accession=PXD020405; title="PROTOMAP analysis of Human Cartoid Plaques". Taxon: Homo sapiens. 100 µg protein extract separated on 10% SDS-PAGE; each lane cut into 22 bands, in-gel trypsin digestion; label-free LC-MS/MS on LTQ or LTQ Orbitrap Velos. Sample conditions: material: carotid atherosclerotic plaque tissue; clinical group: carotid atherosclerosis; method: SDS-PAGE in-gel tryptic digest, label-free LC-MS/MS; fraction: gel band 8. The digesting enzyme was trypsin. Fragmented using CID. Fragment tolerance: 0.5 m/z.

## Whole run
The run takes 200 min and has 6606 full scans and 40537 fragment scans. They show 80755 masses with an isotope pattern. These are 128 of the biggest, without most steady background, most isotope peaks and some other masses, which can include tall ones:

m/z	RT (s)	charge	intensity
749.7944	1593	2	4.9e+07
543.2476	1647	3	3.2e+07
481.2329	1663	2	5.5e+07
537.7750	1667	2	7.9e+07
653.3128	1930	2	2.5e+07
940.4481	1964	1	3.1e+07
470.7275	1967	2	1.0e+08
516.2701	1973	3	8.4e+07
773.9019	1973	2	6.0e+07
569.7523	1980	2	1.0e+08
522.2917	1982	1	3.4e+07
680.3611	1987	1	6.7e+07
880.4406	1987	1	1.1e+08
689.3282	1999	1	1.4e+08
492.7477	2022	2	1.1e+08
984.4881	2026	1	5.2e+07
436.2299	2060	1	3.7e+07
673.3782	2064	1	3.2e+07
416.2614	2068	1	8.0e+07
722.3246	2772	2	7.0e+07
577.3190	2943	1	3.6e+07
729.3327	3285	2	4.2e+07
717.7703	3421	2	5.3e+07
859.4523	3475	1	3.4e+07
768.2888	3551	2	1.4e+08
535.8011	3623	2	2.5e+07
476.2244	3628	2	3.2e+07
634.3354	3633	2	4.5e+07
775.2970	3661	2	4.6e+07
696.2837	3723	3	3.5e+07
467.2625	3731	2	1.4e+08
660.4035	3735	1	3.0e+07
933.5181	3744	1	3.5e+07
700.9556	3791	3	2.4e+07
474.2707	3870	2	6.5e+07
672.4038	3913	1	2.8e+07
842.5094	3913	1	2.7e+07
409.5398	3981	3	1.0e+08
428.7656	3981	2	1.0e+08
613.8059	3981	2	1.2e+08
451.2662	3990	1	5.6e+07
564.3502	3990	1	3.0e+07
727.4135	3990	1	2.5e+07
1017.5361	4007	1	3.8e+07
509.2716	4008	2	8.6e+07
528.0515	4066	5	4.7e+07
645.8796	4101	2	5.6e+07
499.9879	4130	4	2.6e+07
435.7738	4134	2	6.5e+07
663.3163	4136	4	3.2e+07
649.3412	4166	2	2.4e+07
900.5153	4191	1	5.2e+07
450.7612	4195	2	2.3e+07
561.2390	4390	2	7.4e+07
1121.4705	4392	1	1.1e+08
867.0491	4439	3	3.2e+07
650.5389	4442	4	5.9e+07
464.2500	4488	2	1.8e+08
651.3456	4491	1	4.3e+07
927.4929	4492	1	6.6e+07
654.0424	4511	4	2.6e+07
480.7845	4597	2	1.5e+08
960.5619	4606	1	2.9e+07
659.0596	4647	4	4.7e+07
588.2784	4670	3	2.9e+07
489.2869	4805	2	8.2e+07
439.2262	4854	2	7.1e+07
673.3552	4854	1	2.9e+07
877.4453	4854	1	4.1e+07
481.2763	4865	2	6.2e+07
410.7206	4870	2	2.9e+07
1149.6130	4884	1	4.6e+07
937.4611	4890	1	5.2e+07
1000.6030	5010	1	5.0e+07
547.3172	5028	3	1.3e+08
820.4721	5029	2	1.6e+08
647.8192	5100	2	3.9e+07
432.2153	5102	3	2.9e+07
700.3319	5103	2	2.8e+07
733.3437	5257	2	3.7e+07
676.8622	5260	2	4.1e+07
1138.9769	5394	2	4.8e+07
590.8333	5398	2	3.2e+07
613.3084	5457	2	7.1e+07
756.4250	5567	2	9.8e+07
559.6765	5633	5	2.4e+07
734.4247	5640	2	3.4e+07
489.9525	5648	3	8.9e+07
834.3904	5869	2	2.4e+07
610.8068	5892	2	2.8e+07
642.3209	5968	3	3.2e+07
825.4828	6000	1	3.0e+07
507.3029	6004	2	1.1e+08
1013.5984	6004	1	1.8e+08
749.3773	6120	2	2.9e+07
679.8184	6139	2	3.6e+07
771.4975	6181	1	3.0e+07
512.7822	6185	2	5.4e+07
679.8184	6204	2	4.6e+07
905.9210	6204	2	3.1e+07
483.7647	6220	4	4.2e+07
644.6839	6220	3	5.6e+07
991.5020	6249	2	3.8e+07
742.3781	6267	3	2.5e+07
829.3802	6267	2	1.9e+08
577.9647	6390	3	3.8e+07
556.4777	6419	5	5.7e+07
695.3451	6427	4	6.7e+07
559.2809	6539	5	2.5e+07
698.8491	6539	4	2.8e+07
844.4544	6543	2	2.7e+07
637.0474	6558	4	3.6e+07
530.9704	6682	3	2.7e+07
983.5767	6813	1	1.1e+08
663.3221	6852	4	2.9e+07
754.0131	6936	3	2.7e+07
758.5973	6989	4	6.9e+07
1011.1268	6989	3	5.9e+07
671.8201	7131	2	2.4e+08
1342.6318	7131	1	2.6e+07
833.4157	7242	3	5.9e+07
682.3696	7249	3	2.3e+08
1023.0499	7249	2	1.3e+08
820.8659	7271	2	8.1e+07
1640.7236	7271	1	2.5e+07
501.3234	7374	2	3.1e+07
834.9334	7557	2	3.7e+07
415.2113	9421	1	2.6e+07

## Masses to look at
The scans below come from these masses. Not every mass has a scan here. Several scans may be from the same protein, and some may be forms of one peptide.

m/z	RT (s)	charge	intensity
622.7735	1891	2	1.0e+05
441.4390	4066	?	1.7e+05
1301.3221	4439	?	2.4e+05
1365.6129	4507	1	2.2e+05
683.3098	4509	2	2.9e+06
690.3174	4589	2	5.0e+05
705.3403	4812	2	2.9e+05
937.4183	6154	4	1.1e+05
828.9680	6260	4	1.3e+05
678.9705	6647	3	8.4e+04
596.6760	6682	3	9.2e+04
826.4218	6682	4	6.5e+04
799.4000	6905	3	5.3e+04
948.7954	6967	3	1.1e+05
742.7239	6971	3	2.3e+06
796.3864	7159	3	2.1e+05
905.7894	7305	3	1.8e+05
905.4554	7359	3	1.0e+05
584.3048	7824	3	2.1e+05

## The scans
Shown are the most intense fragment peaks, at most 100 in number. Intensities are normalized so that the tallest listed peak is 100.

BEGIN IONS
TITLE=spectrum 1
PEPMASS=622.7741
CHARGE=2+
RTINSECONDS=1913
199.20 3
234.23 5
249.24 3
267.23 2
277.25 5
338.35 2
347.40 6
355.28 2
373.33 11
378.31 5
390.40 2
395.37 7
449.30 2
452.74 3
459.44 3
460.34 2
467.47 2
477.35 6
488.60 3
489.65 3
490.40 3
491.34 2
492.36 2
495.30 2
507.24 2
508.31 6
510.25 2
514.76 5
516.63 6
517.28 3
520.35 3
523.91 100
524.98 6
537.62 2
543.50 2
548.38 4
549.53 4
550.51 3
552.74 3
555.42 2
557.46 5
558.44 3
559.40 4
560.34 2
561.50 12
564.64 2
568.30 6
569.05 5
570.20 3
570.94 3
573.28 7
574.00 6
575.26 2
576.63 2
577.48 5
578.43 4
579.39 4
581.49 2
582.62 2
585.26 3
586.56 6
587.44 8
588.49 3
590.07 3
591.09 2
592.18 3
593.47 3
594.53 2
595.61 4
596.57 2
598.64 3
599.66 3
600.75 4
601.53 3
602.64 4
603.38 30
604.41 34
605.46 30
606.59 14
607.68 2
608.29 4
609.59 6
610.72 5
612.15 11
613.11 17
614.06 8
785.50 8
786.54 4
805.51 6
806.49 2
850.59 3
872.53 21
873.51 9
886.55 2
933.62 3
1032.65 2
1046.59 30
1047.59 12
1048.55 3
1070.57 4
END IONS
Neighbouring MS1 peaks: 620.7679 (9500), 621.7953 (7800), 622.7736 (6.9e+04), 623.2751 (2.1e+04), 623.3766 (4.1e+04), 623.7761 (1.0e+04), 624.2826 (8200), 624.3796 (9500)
Candidate: VVC(pam)SC(cam)TEGYR 0.90
Protein: Coagulation factor IX (F9, P00740)
Annotated peaks: 338.35 -> y_2, 395.37 -> y_3, 785.50 -> y_6, 872.53 -> y_7, 1046.59 -> y_8, 523.91 -> y_8 2+, 199.20 -> b_2, 373.33 -> b_3, 850.59 -> b_7, 1070.57 -> b_9, 378.31 -> y_3-NH3, 355.28 -> b_3-H2O, 603.38 -> b_5-NH3, 786.54 -> y_6 isotope, 873.51 -> y_7 isotope, 1047.59 -> y_8 isotope

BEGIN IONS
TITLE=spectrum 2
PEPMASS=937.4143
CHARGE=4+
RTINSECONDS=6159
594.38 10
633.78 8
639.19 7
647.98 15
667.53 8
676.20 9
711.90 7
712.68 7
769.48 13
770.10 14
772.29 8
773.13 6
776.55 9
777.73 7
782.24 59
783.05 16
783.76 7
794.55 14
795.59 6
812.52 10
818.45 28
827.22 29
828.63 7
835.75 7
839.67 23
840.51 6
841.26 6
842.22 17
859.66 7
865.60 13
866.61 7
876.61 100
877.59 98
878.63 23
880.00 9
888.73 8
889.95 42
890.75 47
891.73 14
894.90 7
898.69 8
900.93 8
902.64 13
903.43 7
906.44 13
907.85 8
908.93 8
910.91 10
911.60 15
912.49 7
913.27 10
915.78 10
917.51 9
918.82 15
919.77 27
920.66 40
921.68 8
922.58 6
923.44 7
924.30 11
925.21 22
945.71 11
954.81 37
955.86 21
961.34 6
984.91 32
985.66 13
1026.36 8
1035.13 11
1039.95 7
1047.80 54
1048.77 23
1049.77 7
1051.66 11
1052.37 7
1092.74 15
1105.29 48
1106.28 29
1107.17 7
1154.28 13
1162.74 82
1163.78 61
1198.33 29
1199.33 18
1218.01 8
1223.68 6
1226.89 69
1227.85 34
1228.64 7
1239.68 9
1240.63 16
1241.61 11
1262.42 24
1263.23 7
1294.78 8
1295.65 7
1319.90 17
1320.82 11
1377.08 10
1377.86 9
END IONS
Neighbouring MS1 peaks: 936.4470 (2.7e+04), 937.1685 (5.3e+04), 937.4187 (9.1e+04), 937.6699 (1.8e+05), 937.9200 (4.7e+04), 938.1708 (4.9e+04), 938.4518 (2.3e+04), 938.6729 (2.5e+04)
Candidate: ASAGHAVSIAQDDAGADDWETDPDFVNDVSEKEQ(deam)R 0.60; ASAGHAVSIAQDDAGADDWETDPDFVN(deam)DVSEKEQR 0.30
These differ only in where the modification sits.
Protein: Src substrate cortactin (CTTN, Q14247)
Annotated peaks for the first candidate: 876.61 -> y_7, 890.75 -> y_15 2+, 1047.80 -> y_17 2+, 1162.74 -> y_19 2+, 1226.89 -> y_21 2+, 594.38 -> b_7, 794.55 -> b_9, 865.60 -> b_10, 1223.68 -> b_13, 1294.78 -> b_14, 647.98 -> b_14 2+, 769.48 -> b_17 2+, 827.22 -> b_18 2+, 984.91 -> b_20 2+, 1035.13 -> b_21 2+, 1092.74 -> b_22 2+, 1105.29 -> y_9 or y_18 2+, 795.59 -> b_9 isotope, 866.61 -> b_10 isotope, 1295.65 -> b_14 isotope

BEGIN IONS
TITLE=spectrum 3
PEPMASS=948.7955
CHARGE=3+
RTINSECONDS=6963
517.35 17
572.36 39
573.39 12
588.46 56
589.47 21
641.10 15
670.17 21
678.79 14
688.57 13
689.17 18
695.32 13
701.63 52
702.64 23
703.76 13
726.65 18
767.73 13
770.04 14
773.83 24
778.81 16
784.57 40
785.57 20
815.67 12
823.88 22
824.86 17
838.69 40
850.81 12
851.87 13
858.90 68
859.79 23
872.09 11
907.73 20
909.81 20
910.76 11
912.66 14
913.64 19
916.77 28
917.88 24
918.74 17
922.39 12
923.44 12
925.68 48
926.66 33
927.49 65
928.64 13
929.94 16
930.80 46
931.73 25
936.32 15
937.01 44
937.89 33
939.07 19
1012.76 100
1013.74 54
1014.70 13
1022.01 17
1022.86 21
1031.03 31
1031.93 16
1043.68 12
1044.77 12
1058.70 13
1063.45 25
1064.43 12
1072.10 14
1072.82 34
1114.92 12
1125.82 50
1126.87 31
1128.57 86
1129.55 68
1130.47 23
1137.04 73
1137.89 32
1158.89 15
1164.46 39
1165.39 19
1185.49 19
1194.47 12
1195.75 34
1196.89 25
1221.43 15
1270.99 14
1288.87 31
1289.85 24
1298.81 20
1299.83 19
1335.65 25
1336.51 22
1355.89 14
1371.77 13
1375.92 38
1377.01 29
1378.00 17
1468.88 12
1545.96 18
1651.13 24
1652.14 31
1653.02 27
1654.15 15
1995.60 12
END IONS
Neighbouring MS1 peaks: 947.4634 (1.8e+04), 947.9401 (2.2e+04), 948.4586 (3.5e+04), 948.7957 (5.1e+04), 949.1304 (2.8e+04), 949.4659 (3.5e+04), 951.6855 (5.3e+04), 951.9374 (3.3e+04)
Candidate: NWRDPDQ(deam)TDGLGLSYLSSHIANVER 0.35
Protein: Gelsolin (GSN, P06396), if the peptide is right
Annotated peaks: 517.35 -> y_4, 588.46 -> y_5, 701.63 -> y_6, 838.69 -> y_7, 925.68 -> y_8, 1012.76 -> y_9, 1125.82 -> y_10, 1288.87 -> y_11, 1375.92 -> y_12, 688.57 -> y_12 2+, 1545.96 -> y_14, 773.83 -> y_14 2+, 858.90 -> y_16 2+, 1031.03 -> y_19 2+, 1137.04 -> y_21 2+, 572.36 -> b_4, 784.57 -> b_6, 913.64 -> b_7, 1072.82 -> b_19 2+, 670.17 -> b_12-H2O 2+, 770.04 -> b_14-H2O 2+, 573.39 -> b_4 isotope, 589.47 -> y_5 isotope, 702.64 -> y_6 isotope, 785.57 -> b_6 isotope, 926.66 -> y_8 isotope, 1013.74 -> y_9 isotope, 1126.87 -> y_10 isotope, 1289.85 -> y_11 isotope, 1377.01 -> y_12 isotope

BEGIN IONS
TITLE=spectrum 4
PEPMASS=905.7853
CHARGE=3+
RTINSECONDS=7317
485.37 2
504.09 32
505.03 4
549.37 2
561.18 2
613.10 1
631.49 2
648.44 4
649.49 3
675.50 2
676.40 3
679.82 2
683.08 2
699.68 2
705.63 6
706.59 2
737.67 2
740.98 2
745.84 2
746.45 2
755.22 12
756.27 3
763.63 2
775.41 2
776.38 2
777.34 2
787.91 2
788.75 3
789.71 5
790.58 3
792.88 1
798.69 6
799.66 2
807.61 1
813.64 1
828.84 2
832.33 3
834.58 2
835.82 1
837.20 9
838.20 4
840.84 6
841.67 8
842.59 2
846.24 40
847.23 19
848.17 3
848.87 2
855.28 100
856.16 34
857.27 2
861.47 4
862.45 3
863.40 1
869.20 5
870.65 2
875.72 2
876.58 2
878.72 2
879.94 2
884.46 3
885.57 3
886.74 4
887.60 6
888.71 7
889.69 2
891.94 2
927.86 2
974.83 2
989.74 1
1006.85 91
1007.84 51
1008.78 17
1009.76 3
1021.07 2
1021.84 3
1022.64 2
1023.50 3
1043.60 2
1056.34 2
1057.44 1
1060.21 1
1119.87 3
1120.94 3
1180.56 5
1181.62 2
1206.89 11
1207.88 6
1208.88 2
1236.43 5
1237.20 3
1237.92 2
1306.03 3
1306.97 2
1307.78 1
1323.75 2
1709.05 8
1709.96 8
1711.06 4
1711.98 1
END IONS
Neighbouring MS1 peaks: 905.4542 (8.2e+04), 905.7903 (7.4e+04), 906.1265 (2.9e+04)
Candidate: GKC(cam)EEAGEC(cam)PYQ(deam)VSLPPLTIQLPK 0.90
Protein: Fibroleukin (FGL2, Q14314)
Annotated peaks: 1006.85 -> y_9, 504.09 -> y_9 2+, 1119.87 -> y_10, 1206.89 -> y_11, 1306.03 -> y_12, 861.47 -> b_8, 755.22 -> b_13 2+, 855.28 -> b_15 2+, 862.45 -> b_8 isotope, 1007.84 -> y_9 isotope, 1120.94 -> y_10 isotope, 1207.88 -> y_11 isotope, 1306.97 -> y_12 isotope

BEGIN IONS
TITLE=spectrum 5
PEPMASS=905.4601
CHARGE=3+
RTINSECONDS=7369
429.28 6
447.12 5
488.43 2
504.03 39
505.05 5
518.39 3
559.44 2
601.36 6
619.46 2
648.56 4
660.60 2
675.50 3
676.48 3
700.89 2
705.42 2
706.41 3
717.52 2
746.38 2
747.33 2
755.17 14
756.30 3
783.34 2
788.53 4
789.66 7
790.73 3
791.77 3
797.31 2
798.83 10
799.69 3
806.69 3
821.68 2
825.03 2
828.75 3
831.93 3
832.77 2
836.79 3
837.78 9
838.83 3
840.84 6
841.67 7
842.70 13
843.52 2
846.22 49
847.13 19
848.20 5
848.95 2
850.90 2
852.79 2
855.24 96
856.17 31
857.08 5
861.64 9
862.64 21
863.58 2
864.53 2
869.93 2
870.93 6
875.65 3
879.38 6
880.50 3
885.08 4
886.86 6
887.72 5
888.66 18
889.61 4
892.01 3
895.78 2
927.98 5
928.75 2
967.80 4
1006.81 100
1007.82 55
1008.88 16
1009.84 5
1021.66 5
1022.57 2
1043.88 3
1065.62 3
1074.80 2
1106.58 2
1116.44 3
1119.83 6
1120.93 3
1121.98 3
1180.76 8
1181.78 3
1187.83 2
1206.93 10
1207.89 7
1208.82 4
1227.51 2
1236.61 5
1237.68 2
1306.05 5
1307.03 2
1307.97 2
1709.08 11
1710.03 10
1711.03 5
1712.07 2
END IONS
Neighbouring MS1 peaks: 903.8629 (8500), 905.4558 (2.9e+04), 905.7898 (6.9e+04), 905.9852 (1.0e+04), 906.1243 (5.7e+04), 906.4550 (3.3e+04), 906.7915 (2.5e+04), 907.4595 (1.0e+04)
Compared with scan 4, this peptide measures about 0.98 Da lighter. Shared peaks include that scan's b_8, b_13 2+, b_15 2+, y_9, y_9 2+, y_10, y_11 and y_12.
Candidate: GKC(cam)EEAGEC(cam)PYQVSLPPLTIQLPK 0.90
Protein: Fibroleukin (FGL2, Q14314)
Annotated peaks: 1006.81 -> y_9, 504.03 -> y_9 2+, 1119.83 -> y_10, 1206.93 -> y_11, 1306.05 -> y_12, 675.50 -> b_6, 861.64 -> b_8, 1021.66 -> b_9, 705.42 -> b_12 2+, 755.17 -> b_13 2+, 1709.08 -> b_15, 855.24 -> b_15 2+, 846.22 -> b_15-H2O 2+, 798.83 -> b_14 2+ or y_14 2+, 1007.82 -> y_9 isotope, 1022.57 -> b_9 isotope, 1207.89 -> y_11 isotope, 1307.03 -> y_12 isotope, 1710.03 -> b_15 isotope

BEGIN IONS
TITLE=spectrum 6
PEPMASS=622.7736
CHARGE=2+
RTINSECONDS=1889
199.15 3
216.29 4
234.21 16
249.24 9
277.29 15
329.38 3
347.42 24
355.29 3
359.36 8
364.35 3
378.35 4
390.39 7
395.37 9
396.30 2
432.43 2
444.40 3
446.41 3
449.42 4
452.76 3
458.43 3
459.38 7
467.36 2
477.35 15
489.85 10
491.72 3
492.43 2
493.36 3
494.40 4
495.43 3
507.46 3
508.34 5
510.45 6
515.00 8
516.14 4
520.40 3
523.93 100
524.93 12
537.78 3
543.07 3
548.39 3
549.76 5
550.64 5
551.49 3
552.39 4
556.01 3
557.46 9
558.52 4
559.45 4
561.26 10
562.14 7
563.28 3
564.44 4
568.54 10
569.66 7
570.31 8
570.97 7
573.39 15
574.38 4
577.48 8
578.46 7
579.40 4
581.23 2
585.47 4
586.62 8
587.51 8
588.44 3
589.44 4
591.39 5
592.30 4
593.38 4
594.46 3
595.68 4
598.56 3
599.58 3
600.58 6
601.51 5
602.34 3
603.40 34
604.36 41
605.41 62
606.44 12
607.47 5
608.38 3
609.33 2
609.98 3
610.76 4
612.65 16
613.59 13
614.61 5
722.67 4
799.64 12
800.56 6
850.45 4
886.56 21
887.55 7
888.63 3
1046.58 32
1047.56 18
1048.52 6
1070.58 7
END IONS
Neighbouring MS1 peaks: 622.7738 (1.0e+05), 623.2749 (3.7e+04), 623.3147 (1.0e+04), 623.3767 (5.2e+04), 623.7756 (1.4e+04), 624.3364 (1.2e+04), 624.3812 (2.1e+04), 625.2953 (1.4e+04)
The same precursor as scan 1 and at about the same time. A modification may sit on another residue here, which would move the fragments between the two sites. The peaks in common include that scan's b_7, b_9, y_3, y_8 and y_8 2+.
Candidate: VVC(cam)SC(pam)TEGYR 0.60
Protein: Coagulation factor IX (F9, P00740), if the peptide is right
Annotated peaks: 395.37 -> y_3, 799.64 -> y_6, 886.56 -> y_7, 1046.58 -> y_8, 523.93 -> y_8 2+, 573.39 -> y_9 2+, 359.36 -> b_3, 446.41 -> b_4, 850.45 -> b_7, 1070.58 -> b_9, 378.35 -> y_3-NH3, 396.30 -> y_3 isotope, 800.56 -> y_6 isotope, 887.55 -> y_7 isotope, 1047.56 -> y_8 isotope

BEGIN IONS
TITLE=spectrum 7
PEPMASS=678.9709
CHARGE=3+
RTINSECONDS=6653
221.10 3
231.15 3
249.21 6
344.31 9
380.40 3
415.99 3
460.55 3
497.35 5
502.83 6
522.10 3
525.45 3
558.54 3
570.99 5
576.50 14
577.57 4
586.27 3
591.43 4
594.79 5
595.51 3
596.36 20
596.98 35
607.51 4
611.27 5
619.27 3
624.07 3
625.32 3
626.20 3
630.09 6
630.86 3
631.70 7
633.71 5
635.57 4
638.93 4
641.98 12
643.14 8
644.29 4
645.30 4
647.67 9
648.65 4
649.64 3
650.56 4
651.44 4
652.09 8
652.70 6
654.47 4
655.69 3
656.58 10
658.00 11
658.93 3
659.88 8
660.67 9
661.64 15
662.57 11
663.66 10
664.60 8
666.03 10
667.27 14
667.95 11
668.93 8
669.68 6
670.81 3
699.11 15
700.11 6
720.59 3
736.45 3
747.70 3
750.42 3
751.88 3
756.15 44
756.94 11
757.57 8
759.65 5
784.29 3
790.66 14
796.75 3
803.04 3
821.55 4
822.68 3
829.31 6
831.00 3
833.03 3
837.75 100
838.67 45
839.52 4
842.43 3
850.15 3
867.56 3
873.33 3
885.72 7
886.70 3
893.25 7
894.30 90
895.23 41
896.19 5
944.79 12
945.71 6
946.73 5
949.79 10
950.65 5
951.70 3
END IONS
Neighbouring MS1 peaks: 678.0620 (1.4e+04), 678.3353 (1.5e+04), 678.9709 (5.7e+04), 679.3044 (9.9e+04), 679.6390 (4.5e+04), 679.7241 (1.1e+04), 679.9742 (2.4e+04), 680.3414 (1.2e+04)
Candidate: FTIYNNMFC(pam)AGFHEGGR 0.70
Protein: Coagulation factor IX (F9, P00740), if the peptide is right
Annotated peaks: 576.50 -> y_10 2+, 641.98 -> y_11 2+, 699.11 -> y_12 2+, 756.15 -> y_13 2+, 837.75 -> y_14 2+, 894.30 -> y_15 2+, 596.36 -> y_15 3+, 944.79 -> y_16 2+, 249.21 -> b_2, 667.27 -> b_11 2+, 344.31 -> b_3-H2O

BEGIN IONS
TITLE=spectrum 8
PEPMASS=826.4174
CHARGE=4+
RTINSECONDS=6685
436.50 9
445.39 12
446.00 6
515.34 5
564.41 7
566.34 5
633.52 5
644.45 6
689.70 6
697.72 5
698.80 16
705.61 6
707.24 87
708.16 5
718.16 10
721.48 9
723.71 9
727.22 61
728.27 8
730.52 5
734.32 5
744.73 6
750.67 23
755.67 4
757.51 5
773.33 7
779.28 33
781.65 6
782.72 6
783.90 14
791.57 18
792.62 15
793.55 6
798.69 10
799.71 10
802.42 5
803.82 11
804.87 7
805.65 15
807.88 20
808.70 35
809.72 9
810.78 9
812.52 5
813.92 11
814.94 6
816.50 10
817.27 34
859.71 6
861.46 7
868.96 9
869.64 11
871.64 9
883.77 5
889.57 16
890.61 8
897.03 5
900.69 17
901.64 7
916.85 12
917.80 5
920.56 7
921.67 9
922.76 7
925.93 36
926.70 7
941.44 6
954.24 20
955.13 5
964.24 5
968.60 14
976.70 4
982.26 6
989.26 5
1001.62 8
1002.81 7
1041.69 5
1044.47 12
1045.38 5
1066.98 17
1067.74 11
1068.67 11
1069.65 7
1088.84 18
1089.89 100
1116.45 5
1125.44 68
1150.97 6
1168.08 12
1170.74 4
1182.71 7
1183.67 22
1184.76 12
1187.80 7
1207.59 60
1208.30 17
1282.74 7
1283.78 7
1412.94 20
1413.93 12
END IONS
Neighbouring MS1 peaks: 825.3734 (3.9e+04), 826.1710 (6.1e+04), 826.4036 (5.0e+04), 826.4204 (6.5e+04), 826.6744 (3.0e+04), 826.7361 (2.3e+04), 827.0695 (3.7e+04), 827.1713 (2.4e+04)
Candidate: VHVSEEGTEPEAMLQ(deam)VLGPKPALPAGTEDTAK 0.45
Protein: Gelsolin (GSN, P06396), if the peptide is right
Annotated peaks: 721.48 -> y_7, 889.57 -> y_9, 445.39 -> y_9 2+, 1170.74 -> y_12, 727.22 -> y_15 2+, 783.90 -> y_16 2+, 954.24 -> y_19 2+, 1168.08 -> y_23 2+, 779.28 -> y_23 3+, 968.60 -> b_9, 869.64 -> b_16 2+, 925.93 -> b_17 2+, 1207.59 -> b_23 2+, 805.65 -> b_23 3+, 871.64 -> y_9-H2O, 698.80 -> y_14 2+ or b_13 2+, 890.61 -> y_9 isotope

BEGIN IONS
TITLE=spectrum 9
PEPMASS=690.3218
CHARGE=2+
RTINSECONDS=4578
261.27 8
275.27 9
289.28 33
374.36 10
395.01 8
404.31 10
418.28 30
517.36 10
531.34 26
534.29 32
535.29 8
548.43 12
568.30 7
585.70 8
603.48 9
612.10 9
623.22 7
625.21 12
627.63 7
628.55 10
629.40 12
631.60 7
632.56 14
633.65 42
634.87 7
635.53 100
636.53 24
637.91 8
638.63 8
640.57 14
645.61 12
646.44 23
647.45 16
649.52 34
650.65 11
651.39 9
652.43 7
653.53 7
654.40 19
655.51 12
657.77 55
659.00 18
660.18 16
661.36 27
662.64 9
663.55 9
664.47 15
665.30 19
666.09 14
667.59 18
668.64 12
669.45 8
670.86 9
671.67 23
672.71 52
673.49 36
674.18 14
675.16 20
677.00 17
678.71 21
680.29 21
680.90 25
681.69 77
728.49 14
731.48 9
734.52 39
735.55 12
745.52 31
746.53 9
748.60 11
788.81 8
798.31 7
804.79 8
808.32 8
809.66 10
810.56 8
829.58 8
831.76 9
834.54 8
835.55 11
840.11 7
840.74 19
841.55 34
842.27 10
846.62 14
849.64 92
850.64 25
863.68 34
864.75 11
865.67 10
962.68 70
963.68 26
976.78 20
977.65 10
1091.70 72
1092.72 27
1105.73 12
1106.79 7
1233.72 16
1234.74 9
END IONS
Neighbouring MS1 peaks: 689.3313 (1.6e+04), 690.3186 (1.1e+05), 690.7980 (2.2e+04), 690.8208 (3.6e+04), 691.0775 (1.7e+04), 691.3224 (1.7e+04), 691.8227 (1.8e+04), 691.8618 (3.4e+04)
Candidate: NC(pam)ELDVTC(cam)NIK 0.90
Protein: Coagulation factor IX (F9, P00740)
Annotated peaks: 374.36 -> y_3, 534.29 -> y_4, 635.53 -> y_5, 734.52 -> y_6, 849.64 -> y_7, 962.68 -> y_8, 1091.70 -> y_9, 633.65 -> y_10 2+, 289.28 -> b_2, 418.28 -> b_3, 531.34 -> b_4, 646.44 -> b_5, 745.52 -> b_6, 846.62 -> b_7, 1233.72 -> b_10, 517.36 -> y_4-NH3, 629.40 -> b_5-NH3, 728.49 -> b_6-NH3, 261.27 -> a_2, 681.69 -> prec-H2O 2+, 535.29 -> y_4 isotope, 636.53 -> y_5 isotope, 735.55 -> y_6 isotope, 746.53 -> b_6 isotope, 850.64 -> y_7 isotope, 963.68 -> y_8 isotope, 1092.72 -> y_9 isotope, 1234.74 -> b_10 isotope

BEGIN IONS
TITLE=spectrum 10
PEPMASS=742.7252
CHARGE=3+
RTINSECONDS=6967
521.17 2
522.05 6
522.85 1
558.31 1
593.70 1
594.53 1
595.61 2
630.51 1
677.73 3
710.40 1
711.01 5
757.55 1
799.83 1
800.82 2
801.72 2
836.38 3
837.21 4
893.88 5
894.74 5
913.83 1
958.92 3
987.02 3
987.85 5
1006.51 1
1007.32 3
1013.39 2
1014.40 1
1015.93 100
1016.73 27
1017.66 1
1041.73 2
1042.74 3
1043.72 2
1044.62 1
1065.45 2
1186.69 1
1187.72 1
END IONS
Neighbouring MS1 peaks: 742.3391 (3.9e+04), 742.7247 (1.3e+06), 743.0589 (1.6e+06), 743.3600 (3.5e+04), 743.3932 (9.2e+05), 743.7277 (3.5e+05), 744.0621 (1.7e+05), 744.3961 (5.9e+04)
Candidate: VVGGEDAKPGQFPWQVVLN(deam)GK 0.40; VVGGEDAKPGQ(deam)FPWQVVLNGK 0.15
These differ only in where the modification sits.
Protein: Coagulation factor IX (F9, P00740), if the peptide is right
Annotated peaks for the first candidate: 1041.73 -> y_9, 836.38 -> b_9-NH3

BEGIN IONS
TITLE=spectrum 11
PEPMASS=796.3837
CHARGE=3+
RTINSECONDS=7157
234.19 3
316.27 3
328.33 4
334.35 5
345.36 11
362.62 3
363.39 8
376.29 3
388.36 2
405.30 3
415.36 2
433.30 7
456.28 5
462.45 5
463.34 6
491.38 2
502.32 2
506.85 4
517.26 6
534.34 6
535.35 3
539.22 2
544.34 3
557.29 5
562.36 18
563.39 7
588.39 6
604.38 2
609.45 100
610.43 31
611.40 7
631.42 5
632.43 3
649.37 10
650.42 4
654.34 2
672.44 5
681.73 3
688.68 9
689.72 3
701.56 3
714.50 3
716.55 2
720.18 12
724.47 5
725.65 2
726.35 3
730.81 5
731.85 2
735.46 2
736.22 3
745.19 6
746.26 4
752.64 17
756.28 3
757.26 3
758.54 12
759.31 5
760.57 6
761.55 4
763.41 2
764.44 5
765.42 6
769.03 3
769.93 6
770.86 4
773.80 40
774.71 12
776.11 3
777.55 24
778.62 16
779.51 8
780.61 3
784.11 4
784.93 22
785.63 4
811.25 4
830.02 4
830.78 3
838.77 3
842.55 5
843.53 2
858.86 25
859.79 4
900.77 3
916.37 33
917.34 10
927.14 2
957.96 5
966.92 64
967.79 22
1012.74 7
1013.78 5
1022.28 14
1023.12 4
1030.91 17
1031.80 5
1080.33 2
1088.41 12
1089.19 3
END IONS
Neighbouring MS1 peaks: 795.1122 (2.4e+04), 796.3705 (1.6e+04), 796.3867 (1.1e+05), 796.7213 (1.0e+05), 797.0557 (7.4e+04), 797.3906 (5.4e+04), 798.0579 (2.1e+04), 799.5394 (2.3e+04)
Candidate: DPDQTDGLGLSYLSSHIANVER 0.90
Protein: Gelsolin (GSN, P06396)
Annotated peaks: 517.26 -> y_4, 588.39 -> y_5, 773.80 -> y_14 2+, 858.86 -> y_16 2+, 916.37 -> y_17 2+, 966.92 -> y_18 2+, 1030.91 -> y_19 2+, 1088.41 -> y_20 2+, 456.28 -> b_4, 557.29 -> b_5, 688.68 -> y_12 2+ or b_13 2+

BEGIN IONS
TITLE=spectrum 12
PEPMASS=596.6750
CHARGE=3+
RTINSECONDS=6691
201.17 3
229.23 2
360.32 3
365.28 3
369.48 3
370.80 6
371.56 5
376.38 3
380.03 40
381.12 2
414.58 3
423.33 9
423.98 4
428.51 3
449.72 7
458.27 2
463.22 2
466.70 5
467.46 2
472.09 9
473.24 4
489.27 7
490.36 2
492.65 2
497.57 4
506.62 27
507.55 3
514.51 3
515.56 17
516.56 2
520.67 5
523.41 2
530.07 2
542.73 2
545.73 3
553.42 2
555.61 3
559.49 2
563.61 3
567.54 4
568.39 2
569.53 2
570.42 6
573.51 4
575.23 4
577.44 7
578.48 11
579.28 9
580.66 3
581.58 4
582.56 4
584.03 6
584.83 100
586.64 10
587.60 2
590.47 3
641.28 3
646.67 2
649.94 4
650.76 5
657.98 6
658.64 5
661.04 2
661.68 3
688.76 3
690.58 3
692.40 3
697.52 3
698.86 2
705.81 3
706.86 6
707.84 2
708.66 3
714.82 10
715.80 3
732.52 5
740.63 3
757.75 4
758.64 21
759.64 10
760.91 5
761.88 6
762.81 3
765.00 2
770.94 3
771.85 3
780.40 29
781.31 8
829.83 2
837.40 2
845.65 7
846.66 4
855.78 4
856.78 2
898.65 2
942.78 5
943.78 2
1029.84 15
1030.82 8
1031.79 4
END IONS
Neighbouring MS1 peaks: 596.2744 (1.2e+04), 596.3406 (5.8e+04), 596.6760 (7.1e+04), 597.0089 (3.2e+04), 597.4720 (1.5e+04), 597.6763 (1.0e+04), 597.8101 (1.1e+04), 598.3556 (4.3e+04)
Candidate: NGAYTLPKSIQ(deam)PTIKR 0.25
Protein: Fer-1-like protein 5 (FER1L5, A0AVI2), if the peptide is right
Annotated peaks: 472.09 -> y_8 2+, 584.83 -> y_10 2+, 423.33 -> b_8 2+

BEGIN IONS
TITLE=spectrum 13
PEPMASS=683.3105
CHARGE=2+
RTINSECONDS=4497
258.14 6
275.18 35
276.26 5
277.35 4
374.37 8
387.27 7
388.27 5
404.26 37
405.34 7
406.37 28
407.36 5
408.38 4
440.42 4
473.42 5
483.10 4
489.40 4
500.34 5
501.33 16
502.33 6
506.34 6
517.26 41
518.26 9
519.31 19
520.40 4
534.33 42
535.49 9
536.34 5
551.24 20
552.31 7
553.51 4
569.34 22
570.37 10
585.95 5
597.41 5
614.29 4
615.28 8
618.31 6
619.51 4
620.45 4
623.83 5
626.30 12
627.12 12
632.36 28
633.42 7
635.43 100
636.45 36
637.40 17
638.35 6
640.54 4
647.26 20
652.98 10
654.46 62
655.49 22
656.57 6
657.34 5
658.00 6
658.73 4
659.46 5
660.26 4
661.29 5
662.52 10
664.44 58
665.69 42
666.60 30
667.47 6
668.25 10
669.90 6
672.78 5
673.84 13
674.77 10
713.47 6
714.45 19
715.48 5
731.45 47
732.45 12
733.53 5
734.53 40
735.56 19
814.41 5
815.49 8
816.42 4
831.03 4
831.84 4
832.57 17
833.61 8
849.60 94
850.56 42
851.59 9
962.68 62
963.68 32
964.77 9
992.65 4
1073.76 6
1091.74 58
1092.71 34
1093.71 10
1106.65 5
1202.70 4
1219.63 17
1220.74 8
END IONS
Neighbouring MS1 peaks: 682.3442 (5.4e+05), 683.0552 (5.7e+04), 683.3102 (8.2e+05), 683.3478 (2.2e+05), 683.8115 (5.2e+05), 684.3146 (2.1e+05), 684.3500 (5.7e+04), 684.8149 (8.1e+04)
Compared with scan 9, the neutral mass is about 14.02 Da lighter. Shared peaks include scan 9's y_3, y_4, y_5, y_6, y_7, y_8 and y_9. Shifted by that mass: that scan's b_2 to 275.18, b_3 to 404.26, b_4 to 517.26, b_5 to 632.36, b_6 to 731.45.
Candidate: NC(cam)ELDVTC(cam)NIK 0.99
Protein: Coagulation factor IX (F9, P00740)
Annotated peaks: 374.37 -> y_3, 534.33 -> y_4, 635.43 -> y_5, 734.53 -> y_6, 849.60 -> y_7, 962.68 -> y_8, 1091.74 -> y_9, 275.18 -> b_2, 404.26 -> b_3, 517.26 -> b_4, 632.36 -> b_5, 731.45 -> b_6, 832.57 -> b_7, 992.65 -> b_8, 1106.65 -> b_9, 1219.63 -> b_10, 258.14 -> b_2-NH3, 387.27 -> b_3-NH3, 500.34 -> b_4-NH3, 614.29 -> b_5-H2O, 615.28 -> b_5-NH3, 713.47 -> b_6-H2O, 714.45 -> b_6-NH3, 814.41 -> b_7-H2O, 815.49 -> b_7-NH3, 1202.70 -> b_10-NH3, 489.40 -> a_4, 405.34 -> b_3 isotope, 518.26 -> b_4 isotope, 535.49 -> y_4 isotope, 633.42 -> b_5 isotope, 636.45 -> y_5 isotope, 715.48 -> b_6-NH3 isotope, 732.45 -> b_6 isotope, 735.56 -> y_6 isotope, 816.42 -> b_7-NH3 isotope, 833.61 -> b_7 isotope, 850.56 -> y_7 isotope, 963.68 -> y_8 isotope, 1092.71 -> y_9 isotope, 1220.74 -> b_10 isotope

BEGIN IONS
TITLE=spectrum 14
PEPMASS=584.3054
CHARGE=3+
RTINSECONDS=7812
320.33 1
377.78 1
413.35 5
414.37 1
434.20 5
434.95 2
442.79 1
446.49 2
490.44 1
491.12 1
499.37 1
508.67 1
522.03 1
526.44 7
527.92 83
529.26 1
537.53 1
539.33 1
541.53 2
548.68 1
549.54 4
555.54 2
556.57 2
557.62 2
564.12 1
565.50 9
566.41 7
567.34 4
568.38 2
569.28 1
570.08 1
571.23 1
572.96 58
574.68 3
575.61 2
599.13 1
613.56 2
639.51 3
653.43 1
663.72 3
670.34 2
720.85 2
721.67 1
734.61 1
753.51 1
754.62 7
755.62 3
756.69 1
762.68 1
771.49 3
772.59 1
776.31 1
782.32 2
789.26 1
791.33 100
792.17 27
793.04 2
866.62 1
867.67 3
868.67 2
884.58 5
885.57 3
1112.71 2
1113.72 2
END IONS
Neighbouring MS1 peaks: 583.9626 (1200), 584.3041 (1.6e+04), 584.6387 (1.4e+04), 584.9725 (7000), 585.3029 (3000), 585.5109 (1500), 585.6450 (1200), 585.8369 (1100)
Candidate: no confident match

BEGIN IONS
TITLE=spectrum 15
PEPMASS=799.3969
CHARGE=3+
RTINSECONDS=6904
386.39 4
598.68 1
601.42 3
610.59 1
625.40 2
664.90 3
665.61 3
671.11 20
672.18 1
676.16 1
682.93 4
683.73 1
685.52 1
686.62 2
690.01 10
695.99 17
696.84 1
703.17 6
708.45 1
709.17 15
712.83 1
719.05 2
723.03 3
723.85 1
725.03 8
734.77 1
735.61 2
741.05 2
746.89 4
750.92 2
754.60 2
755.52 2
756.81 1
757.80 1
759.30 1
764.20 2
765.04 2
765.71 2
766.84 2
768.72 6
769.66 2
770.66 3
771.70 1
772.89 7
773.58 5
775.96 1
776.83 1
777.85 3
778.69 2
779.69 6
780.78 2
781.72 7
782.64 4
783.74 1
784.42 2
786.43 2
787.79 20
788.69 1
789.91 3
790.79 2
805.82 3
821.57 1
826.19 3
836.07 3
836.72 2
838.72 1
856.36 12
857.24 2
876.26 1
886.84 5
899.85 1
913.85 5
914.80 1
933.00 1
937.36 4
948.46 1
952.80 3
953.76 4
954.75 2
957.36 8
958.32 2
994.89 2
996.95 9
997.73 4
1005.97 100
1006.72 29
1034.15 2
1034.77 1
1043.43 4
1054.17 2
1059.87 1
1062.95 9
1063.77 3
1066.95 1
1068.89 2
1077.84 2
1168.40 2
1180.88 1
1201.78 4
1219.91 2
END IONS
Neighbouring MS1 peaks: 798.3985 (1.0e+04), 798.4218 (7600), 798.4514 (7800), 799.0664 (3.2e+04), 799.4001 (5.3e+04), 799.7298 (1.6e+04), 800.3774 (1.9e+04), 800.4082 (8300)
Candidate: ASLNPSDTPPSVVN(deam)EDFLHDLK 0.65
Protein: Alkyldihydroxyacetonephosphate synthase, peroxisomal (AGPS, O00116), if the peptide is right
Annotated peaks: 856.36 -> y_15 2+, 957.36 -> y_17 2+, 1005.97 -> y_18 2+, 671.11 -> y_18 3+, 1062.95 -> y_19 2+, 386.39 -> b_4, 786.43 -> b_8, 996.95 -> y_18-H2O 2+, 709.17 -> y_12 2+ or y_19 3+

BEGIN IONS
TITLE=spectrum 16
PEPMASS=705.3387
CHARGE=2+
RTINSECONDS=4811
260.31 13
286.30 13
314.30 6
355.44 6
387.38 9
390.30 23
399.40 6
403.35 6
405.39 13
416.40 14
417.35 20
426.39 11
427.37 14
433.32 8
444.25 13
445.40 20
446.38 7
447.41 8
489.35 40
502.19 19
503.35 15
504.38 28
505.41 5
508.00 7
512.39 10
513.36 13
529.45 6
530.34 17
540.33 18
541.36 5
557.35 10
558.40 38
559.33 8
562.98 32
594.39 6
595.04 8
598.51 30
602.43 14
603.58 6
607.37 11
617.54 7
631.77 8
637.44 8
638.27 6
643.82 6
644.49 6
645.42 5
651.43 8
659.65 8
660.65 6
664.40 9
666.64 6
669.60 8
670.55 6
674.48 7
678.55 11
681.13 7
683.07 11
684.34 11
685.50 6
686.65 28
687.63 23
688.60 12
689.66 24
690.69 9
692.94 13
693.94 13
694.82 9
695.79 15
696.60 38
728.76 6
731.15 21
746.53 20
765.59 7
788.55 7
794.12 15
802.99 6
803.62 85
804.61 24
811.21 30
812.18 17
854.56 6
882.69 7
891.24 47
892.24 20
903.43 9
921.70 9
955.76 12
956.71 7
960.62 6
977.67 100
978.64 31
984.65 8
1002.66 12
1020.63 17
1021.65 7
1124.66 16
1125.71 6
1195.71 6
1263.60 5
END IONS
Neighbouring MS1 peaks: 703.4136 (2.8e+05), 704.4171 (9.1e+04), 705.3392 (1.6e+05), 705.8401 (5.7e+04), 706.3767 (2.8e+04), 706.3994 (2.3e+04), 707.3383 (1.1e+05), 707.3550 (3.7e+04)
Candidate: VDAFC(pam)GGSIVNEK 0.90
Protein: Coagulation factor IX (F9, P00740)
Annotated peaks: 390.30 -> y_3, 489.35 -> y_4, 602.43 -> y_5, 689.66 -> y_6, 746.53 -> y_7, 803.62 -> y_8, 977.67 -> y_9, 1124.66 -> y_10, 562.98 -> y_10 2+, 1195.71 -> y_11, 598.51 -> y_11 2+, 286.30 -> b_3, 433.32 -> b_4, 607.37 -> b_5, 664.40 -> b_6, 1020.63 -> b_10, 1263.60 -> b_12, 960.62 -> y_9-NH3, 1002.66 -> b_10-H2O, 405.39 -> a_4, 696.60 -> prec-H2O 2+, 603.58 -> y_5 isotope, 690.69 -> y_6 isotope, 804.61 -> y_8 isotope, 978.64 -> y_9 isotope, 1021.65 -> b_10 isotope, 1125.71 -> y_10 isotope

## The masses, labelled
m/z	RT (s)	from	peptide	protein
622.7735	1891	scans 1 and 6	VVC(pam)SC(cam)TEGYR	F9
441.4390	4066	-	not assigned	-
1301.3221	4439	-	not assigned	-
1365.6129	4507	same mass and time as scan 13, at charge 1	NC(cam)ELDVTC(cam)NIK	F9
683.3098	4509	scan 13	NC(cam)ELDVTC(cam)NIK	F9
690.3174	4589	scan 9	NC(pam)ELDVTC(cam)NIK	F9
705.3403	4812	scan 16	VDAFC(pam)GGSIVNEK	F9
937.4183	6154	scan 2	ASAGHAVSIAQDDAGADDWETDPDFVNDVSEKEQ(deam)R (site uncertain)	CTTN
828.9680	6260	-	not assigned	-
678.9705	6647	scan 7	FTIYNNMFC(pam)AGFHEGGR (uncertain)	F9, if the peptide is right
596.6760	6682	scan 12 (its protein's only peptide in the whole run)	NGAYTLPKSIQ(deam)PTIKR (only a guess)	FER1L5, if the peptide is right (rests on one peptide)
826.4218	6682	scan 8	VHVSEEGTEPEAMLQ(deam)VLGPKPALPAGTEDTAK (only a guess)	GSN, if the peptide is right
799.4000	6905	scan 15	ASLNPSDTPPSVVN(deam)EDFLHDLK (uncertain)	AGPS, if the peptide is right
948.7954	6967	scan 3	NWRDPDQ(deam)TDGLGLSYLSSHIANVER (only a guess)	GSN, if the peptide is right
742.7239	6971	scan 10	VVGGEDAKPGQFPWQVVLN(deam)GK (only a guess)	F9, if the peptide is right
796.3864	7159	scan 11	DPDQTDGLGLSYLSSHIANVER	GSN
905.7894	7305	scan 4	GKC(cam)EEAGEC(cam)PYQ(deam)VSLPPLTIQLPK	FGL2
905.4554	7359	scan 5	GKC(cam)EEAGEC(cam)PYQVSLPPLTIQLPK	FGL2
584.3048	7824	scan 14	not assigned	-

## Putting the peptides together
- Scans 1, 9, 13 and 16: 3 peptides of Coagulation factor IX (F9, P00740). These scans cover residues 127-137, 153-162 and 248-260 of its 461 residues. Scans 6, 7 and 10 may belong here too.